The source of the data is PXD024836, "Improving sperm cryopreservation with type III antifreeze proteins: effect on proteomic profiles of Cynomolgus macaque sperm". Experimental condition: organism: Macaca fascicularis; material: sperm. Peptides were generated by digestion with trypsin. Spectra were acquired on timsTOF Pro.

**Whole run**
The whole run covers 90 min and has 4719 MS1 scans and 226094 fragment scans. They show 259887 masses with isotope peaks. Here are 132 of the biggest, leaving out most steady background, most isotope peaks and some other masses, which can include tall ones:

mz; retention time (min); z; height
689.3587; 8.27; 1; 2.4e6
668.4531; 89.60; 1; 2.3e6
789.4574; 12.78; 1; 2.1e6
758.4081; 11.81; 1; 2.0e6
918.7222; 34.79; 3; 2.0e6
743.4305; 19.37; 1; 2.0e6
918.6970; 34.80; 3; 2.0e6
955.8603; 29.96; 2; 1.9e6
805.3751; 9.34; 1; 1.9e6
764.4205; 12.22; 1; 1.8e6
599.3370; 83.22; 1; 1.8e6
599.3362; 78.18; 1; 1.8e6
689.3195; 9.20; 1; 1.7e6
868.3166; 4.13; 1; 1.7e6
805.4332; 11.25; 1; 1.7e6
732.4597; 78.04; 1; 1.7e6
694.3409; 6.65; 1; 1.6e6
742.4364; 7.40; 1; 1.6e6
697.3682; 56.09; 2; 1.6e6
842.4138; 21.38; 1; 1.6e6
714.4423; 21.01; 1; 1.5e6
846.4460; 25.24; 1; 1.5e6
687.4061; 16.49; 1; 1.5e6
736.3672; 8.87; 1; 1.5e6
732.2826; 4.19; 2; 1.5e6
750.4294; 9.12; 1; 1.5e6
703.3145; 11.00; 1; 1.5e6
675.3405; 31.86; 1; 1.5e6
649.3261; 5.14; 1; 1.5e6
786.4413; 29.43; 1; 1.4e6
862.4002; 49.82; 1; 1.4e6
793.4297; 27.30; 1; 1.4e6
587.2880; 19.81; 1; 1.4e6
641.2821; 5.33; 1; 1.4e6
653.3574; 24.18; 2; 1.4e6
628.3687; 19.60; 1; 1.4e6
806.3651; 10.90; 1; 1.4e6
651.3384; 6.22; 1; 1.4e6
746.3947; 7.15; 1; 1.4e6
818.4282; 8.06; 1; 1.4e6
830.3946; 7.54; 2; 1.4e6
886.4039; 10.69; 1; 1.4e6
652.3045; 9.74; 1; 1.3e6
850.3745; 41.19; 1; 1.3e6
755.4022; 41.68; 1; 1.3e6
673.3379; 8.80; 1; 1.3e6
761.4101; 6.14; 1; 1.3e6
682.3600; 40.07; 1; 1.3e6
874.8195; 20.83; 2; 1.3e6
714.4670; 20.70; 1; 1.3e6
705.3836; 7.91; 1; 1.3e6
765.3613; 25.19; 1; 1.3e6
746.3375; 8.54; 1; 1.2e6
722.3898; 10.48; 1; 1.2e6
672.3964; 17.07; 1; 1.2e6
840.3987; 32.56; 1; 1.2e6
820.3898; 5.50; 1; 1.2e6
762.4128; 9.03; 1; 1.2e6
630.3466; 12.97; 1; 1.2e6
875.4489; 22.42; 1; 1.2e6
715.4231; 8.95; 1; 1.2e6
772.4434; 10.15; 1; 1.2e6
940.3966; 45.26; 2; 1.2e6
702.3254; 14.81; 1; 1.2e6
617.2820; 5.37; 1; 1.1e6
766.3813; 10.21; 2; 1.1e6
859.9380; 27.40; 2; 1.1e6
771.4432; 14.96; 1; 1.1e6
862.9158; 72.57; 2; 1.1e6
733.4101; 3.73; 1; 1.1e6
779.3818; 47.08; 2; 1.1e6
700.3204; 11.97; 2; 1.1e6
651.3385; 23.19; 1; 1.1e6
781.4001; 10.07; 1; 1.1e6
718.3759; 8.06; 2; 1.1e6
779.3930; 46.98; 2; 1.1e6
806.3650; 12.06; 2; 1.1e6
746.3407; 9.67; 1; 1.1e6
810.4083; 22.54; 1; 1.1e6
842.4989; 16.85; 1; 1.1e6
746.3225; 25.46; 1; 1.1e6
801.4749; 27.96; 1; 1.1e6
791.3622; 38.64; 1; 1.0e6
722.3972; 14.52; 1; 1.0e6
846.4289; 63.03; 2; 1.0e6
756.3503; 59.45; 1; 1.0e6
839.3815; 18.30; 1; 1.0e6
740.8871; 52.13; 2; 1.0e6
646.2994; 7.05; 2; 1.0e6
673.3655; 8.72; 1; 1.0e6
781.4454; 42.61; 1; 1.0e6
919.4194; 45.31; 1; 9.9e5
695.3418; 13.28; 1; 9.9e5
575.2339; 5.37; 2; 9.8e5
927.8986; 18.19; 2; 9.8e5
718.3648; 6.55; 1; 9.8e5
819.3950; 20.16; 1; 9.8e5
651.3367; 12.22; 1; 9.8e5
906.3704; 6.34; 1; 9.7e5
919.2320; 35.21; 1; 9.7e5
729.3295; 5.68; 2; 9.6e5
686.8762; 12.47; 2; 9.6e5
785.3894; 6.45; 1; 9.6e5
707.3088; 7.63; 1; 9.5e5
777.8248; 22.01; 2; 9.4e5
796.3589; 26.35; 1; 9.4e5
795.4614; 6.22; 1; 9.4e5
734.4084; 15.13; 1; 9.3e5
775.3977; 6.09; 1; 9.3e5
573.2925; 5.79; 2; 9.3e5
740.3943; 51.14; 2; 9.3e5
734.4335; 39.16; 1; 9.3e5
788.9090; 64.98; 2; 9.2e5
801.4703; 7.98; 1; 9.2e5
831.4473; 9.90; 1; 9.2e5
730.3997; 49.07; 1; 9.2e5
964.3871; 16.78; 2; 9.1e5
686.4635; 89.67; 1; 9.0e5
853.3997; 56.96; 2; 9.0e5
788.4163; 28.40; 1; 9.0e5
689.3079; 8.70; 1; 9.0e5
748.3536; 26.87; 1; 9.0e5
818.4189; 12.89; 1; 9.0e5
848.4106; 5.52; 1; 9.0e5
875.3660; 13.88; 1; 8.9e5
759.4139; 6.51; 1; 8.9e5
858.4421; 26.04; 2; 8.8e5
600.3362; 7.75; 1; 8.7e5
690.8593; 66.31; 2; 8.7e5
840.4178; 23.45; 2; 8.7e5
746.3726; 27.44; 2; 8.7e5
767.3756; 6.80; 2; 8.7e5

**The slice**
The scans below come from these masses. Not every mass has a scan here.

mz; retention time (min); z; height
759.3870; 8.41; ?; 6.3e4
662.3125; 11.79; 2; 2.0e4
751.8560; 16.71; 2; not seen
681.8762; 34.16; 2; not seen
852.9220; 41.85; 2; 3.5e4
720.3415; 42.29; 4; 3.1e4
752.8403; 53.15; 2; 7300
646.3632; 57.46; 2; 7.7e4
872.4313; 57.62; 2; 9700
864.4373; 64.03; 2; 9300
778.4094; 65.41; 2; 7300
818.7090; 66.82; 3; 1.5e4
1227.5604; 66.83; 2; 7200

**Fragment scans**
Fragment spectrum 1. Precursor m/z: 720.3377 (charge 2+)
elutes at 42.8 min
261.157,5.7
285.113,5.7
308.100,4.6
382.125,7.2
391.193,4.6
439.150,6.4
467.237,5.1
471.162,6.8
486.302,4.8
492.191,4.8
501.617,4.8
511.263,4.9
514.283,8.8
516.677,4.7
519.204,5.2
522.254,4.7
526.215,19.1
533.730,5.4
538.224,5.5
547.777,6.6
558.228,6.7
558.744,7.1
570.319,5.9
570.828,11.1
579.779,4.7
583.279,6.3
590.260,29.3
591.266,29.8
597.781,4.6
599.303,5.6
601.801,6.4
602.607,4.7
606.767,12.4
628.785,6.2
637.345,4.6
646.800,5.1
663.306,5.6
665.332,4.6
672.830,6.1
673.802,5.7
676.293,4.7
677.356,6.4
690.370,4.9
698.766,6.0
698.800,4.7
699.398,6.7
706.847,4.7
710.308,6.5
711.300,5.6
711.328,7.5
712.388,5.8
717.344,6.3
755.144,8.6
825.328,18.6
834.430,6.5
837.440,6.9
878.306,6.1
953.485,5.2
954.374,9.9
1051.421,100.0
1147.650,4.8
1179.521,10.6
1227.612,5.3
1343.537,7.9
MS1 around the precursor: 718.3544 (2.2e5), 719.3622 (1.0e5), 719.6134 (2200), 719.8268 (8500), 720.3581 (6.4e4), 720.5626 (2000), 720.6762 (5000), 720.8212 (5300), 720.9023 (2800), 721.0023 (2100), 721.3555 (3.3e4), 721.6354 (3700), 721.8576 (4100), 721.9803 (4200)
Fragment annotation:
mz,ion
1051.421,y8+
590.260,y9++
526.215,y8++
825.328,y6+
1179.521,y9+
954.374,y7+
711.328,precursor-H2O++
710.308,y5+
261.157,b2+
646.800,y10++
486.302,b4+
ID: FLKPEDEDYQR, probability 0.99

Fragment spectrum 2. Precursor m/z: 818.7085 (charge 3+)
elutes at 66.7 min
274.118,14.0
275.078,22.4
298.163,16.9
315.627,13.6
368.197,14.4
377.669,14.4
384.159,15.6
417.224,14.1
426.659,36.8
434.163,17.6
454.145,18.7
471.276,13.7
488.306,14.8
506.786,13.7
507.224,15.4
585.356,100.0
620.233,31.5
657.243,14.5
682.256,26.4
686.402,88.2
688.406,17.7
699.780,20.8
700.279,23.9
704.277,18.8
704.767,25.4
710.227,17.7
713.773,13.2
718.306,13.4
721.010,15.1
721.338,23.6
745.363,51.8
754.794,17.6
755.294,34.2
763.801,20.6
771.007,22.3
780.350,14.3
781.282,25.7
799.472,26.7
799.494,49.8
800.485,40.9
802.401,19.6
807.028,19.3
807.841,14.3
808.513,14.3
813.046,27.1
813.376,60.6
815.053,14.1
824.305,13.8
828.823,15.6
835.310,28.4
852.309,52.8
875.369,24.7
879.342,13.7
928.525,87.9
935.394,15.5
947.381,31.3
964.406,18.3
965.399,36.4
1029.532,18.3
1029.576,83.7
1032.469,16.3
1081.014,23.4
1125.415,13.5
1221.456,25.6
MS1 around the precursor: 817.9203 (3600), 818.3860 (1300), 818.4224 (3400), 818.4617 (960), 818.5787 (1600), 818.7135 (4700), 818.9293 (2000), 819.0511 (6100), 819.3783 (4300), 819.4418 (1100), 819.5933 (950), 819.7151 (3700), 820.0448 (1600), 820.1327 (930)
Fragment annotation:
mz,ion
585.356,y5+
686.402,y6+
928.525,y8+
1029.576,y9+
813.376,precursor-NH3+++ isotope
852.309,b7+
745.363,y12++
799.494,y7+
426.659,b7++
965.399,b8+
755.294,b12-NH3++
620.233,b10++
947.381,b8-H2O+
813.046,precursor-NH3+++
781.282,b6+
1221.456,b10-H2O+
704.767,b11-NH3++
275.078,int. C[Carbamidomethyl]N
763.801,b12++
704.277,b11-H2O++
754.794,b12-H2O++
935.394,b15++
488.306,y4+
377.669,b7-H3PO4++
274.118,int. LC[Carbamidomethyl]
471.276,y4-NH3+
1125.415,b9+
ID: ERS[Phospho]EQAALC[Carbamidomethyl]NWTELTPEVLK, probability 0.90

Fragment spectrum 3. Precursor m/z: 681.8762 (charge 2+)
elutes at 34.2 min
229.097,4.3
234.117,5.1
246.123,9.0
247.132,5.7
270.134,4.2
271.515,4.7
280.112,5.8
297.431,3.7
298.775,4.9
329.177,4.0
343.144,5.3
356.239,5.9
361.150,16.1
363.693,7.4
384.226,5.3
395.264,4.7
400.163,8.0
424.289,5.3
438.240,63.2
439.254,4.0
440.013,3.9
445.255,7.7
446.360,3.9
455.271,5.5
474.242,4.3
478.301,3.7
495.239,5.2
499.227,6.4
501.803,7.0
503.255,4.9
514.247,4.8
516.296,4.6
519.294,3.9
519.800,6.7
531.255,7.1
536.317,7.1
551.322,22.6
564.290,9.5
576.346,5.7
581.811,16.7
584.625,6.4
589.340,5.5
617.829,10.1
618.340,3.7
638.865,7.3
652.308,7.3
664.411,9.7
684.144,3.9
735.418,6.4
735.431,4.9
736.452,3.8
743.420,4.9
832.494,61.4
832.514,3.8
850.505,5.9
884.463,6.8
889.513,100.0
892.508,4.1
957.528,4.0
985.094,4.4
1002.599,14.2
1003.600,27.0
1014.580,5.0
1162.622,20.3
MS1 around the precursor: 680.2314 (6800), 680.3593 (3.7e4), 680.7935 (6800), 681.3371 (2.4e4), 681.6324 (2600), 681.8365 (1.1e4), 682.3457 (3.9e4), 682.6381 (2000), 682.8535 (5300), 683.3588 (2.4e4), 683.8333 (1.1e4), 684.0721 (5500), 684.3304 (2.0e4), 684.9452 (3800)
Fragment annotation:
mz,ion
889.513,y9+
438.240,y4+
832.494,y8+
551.322,y5+
1162.622,y11+
581.811,y11++
361.150,b3+
1002.599,y10+
664.411,y6+
564.290,b11-H2O++
445.255,y9++
531.255,b5+
501.803,y10++
343.144,b3-H2O+
735.431,y7+
395.264,int. PALI
474.242,b4+
ID: SLC[Carbamidomethyl]LGPALIHT[Dehydrated]AK, probability 0.75

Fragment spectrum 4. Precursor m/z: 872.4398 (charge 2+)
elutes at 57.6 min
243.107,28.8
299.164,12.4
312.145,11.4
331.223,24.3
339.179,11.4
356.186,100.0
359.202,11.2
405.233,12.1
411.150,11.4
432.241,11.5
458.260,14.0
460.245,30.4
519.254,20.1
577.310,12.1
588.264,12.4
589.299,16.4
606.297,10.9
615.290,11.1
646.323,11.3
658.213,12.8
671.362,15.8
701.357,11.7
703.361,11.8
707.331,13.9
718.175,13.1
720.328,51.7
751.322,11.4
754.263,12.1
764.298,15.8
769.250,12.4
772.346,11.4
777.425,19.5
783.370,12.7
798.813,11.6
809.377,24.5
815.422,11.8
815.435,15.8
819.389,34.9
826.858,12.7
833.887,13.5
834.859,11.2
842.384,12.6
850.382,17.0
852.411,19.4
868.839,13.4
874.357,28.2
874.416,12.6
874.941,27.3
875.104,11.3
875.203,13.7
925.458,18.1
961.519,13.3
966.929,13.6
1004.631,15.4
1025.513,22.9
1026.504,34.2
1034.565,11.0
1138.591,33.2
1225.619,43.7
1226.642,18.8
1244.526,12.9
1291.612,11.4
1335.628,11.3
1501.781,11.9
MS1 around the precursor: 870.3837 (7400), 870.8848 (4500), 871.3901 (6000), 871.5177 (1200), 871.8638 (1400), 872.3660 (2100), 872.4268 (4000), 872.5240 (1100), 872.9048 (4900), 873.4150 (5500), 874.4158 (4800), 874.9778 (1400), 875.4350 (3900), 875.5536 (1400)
Fragment annotation:
mz,ion
356.186,b3+
1225.619,y11+
1138.591,y10+
243.107,b2+
1025.513,y9+
519.254,b4+
777.425,y7+
458.260,y4-H2O+
588.264,b5-H2O+
577.310,y5+
1501.781,y13+
815.422,y14++
701.357,b6-H2O+
606.297,b5+
ID: NQLYSITM[Oxidation]SLTEISK, probability 0.99

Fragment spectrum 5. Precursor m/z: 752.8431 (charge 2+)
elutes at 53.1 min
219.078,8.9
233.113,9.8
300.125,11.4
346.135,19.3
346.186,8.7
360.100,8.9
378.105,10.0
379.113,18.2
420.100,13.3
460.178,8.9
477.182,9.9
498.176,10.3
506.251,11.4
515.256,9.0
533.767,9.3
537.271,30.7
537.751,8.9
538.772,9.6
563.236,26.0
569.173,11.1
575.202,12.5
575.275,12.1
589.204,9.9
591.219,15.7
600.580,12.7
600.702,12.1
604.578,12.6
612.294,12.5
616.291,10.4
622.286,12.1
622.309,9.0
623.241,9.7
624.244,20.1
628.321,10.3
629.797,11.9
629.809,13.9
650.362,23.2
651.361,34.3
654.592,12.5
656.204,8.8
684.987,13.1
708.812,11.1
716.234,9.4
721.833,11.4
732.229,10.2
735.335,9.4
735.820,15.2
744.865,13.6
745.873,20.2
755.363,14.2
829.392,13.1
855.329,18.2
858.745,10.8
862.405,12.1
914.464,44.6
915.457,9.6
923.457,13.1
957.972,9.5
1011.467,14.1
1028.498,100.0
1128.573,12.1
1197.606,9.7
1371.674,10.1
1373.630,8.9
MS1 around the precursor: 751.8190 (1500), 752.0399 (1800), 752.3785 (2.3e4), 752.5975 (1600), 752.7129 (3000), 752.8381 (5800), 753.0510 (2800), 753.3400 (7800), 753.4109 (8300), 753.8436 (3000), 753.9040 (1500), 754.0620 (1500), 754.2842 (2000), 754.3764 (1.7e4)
Fragment annotation:
mz,ion
1028.498,y8+
914.464,y7+
537.271,y4+
650.362,y5+
855.329,b7+
591.219,b5+
1011.467,y8-NH3+
629.809,y10++
477.182,b4+
219.078,a2+
360.100,b3-H2O+
460.178,int. DMVN
1373.630,y11+
ID: MDMVNYTIQSFR, probability 0.99

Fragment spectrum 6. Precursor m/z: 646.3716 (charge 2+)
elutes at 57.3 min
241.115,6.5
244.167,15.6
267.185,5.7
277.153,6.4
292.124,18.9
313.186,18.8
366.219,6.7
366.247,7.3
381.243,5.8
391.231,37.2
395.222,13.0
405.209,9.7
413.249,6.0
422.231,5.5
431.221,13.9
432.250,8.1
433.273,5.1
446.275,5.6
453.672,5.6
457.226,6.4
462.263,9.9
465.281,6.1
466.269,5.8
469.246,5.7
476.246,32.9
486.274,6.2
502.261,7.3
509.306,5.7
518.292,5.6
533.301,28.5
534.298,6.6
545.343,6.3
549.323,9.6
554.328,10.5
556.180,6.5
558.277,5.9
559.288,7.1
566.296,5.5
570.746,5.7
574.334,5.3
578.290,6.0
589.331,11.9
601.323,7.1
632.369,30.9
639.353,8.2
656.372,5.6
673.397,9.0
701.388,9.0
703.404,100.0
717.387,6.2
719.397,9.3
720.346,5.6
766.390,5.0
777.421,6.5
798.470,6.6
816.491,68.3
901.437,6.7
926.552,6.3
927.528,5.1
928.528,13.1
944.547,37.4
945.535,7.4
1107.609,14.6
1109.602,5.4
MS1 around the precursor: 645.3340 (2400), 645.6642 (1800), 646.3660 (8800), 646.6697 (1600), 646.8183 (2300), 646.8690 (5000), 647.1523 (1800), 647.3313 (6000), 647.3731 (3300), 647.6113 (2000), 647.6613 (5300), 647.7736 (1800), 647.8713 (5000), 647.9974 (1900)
Fragment annotation:
mz,ion
703.404,y7+
816.491,y8+
944.547,y9+
391.231,y3+
476.246,b4+
632.369,y6+
533.301,y5+
313.186,int. QLA
244.167,y2+
1107.609,y10+
589.331,b5+
462.263,y4+
405.209,int. LYQ
277.153,int. LY
518.292,int. LYQL
927.528,y9-NH3+
ID: ALYQLAVAAFPK, probability 0.99

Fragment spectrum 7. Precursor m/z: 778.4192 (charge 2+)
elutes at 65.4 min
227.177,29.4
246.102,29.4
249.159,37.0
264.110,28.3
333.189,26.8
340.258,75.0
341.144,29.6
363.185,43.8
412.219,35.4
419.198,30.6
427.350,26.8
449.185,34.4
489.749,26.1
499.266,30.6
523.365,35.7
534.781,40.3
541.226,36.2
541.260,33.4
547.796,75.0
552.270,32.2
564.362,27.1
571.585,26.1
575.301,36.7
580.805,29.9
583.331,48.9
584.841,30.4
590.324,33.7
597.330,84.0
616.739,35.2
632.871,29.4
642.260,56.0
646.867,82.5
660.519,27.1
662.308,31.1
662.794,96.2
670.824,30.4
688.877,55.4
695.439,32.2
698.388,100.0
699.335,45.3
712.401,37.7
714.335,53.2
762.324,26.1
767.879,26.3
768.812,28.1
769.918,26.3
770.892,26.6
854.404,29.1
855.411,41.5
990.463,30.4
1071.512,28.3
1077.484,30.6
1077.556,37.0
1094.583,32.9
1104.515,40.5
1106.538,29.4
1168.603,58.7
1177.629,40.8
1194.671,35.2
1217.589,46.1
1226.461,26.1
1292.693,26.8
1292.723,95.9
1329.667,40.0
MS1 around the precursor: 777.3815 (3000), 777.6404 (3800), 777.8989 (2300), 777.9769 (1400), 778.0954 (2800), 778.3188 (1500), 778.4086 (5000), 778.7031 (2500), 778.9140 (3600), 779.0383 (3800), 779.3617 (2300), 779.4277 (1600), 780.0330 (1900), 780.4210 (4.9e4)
Fragment annotation:
mz,ion
1292.723,b11+
597.330,b10++
646.867,b11++
340.258,b3+
547.796,b9++
688.877,b12-NH3++
714.335,y7+
363.185,y4+
1329.667,y12+
1077.556,b9-NH3+
1094.583,b9+
695.439,b6+
227.177,b2+
246.102,y3-H2O+
769.918,precursor-NH3++
ID: LLLLNQFHDVVTGS, probability 0.99

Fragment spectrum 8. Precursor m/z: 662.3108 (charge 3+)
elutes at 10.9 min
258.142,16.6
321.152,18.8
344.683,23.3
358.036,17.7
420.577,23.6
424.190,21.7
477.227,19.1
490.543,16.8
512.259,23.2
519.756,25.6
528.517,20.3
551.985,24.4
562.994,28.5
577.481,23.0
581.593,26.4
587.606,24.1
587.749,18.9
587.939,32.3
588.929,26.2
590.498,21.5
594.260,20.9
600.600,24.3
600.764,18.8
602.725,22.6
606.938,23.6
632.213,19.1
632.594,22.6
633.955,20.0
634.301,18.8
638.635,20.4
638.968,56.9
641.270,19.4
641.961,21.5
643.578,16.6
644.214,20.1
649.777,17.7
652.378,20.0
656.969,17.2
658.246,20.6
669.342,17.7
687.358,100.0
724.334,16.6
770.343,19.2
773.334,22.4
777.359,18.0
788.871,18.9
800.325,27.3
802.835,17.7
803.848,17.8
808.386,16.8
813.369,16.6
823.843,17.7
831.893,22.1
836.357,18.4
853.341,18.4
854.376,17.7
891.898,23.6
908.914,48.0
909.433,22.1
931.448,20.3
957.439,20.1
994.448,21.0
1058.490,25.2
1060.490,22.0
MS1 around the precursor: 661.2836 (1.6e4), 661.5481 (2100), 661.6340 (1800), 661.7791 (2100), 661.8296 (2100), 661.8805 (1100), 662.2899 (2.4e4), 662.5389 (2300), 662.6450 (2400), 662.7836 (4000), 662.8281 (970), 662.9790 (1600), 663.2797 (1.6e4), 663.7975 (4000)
Fragment annotation:
mz,ion
687.358,y6+
908.914,y16++
1058.490,y9+
831.893,y14++
638.635,y17+++
957.439,y17++
641.270,b12-NH3++
477.227,y4+
803.848,b15-NH3++
649.777,b12++
669.342,y6-H2O+
258.142,y2-NH3+
ID: APGPSTC[Carbamidomethyl]QKENQPLDSQK, probability 0.90

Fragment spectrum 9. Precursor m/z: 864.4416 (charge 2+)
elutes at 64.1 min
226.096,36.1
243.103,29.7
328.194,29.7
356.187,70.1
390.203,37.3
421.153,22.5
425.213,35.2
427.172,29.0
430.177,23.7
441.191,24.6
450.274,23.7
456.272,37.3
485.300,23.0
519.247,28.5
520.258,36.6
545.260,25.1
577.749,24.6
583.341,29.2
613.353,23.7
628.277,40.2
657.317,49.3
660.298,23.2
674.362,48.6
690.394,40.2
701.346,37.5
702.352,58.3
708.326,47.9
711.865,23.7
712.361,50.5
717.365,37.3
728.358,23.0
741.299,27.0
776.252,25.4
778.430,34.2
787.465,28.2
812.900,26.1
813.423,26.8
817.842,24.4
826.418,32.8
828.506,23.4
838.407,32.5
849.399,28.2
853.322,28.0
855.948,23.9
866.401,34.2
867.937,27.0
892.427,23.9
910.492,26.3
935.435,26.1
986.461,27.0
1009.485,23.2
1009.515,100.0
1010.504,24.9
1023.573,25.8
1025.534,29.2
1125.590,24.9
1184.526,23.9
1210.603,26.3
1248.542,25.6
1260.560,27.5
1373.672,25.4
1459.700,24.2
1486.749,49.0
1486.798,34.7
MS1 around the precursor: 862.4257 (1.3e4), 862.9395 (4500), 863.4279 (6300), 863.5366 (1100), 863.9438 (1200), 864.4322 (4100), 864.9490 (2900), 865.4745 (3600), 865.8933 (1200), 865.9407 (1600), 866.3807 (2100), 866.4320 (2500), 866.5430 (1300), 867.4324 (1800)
Relative to scan 4, this peptide measures about 16.00 Da lighter. Shared peaks include scan 4's b3+ and b4+. Moved by the same mass: scan 4's y9+ to 1009.515.
Fragment annotation:
mz,ion
1009.515,y9+
356.187,b3+
702.352,b6-NH3+
690.394,y6+
328.194,a3+
519.247,b4+
855.948,precursor-NH3++
ID: NQLYSITMSLTEISK, probability 0.60 / LERERLEQEQLER, probability 0.05
More than one sequence is compatible with the scan.

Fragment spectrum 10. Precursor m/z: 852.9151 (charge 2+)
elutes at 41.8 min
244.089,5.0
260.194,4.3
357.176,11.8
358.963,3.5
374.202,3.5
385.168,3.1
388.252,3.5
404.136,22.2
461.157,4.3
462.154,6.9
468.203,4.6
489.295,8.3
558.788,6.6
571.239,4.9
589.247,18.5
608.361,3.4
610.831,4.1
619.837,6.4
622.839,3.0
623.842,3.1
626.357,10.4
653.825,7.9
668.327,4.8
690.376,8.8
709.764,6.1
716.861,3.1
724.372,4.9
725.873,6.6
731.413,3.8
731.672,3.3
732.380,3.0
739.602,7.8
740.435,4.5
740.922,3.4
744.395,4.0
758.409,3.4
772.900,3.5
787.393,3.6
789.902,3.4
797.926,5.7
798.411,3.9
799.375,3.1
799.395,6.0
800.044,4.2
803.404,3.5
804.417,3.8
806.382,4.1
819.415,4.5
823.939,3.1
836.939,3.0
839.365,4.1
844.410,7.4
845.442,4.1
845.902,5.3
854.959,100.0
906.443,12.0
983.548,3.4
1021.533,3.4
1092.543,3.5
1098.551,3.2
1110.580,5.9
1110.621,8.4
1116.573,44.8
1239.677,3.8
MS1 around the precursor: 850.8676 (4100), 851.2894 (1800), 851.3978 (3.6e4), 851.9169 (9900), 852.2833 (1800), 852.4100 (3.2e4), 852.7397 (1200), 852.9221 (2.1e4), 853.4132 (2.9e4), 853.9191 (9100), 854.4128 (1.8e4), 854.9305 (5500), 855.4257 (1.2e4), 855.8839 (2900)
Fragment annotation:
mz,ion
1116.573,y10+
404.136,b3+
589.247,b5+
906.443,y8+
690.376,y6+
844.410,precursor-NH3++
558.788,y10++
799.395,b7+
571.239,b5-H2O+
819.415,y7+
461.157,b4+
744.395,y13++
772.900,y14++
1098.551,y10-H2O+
622.839,y11++
ID: C[Carbamidomethyl]GWGKPISESLESVR, probability 0.99

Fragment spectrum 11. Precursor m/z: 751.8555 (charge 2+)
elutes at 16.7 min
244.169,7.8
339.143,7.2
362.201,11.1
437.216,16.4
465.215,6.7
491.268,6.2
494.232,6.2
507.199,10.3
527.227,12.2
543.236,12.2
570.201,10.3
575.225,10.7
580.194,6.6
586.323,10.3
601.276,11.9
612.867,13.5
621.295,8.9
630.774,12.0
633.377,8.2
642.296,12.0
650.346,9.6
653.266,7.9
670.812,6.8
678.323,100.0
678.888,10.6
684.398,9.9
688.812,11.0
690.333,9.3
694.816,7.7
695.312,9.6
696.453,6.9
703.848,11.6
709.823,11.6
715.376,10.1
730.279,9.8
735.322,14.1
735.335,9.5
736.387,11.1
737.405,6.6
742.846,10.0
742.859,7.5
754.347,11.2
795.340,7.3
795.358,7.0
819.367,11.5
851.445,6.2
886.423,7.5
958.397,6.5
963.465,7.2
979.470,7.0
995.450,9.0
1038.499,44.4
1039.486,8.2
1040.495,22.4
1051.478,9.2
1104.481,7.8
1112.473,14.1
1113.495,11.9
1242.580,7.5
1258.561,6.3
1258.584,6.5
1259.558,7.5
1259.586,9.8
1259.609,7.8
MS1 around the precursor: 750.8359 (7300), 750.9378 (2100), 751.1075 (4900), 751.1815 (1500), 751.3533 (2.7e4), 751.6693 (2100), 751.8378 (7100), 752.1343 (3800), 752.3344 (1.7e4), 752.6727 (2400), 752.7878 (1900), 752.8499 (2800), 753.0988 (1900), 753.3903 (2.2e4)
Fragment annotation:
mz,ion
678.323,y12++
1038.499,y9+
437.216,a4+
601.276,y10++
1259.586,y11+ isotope
621.295,y11-NH3++
653.266,b6+
244.169,y2+
1104.481,b10-H2O+
742.859,precursor-H2O++
1259.558,b11+
465.215,b4+
1258.584,y11+
491.268,y4-H2O+
ID: FPGYGMNVQQHPK, probability 0.60

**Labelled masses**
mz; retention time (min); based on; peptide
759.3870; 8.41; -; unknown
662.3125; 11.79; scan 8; APGPSTC[Carbamidomethyl]QKENQPLDSQK
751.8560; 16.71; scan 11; FPGYGMNVQQHPK (uncertain)
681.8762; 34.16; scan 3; SLC[Carbamidomethyl]LGPALIHT[Dehydrated]AK (uncertain)
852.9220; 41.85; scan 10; C[Carbamidomethyl]GWGKPISESLESVR
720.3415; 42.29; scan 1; FLKPEDEDYQR
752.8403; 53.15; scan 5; MDMVNYTIQSFR
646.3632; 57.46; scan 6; ALYQLAVAAFPK
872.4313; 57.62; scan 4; NQLYSITM[Oxidation]SLTEISK
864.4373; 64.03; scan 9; NQLYSITMSLTEISK (uncertain)
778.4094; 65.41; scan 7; LLLLNQFHDVVTGS
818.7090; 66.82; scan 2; ERS[Phospho]EQAALC[Carbamidomethyl]NWTELTPEVLK
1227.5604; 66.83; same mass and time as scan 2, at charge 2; ERS[Phospho]EQAALC[Carbamidomethyl]NWTELTPEVLK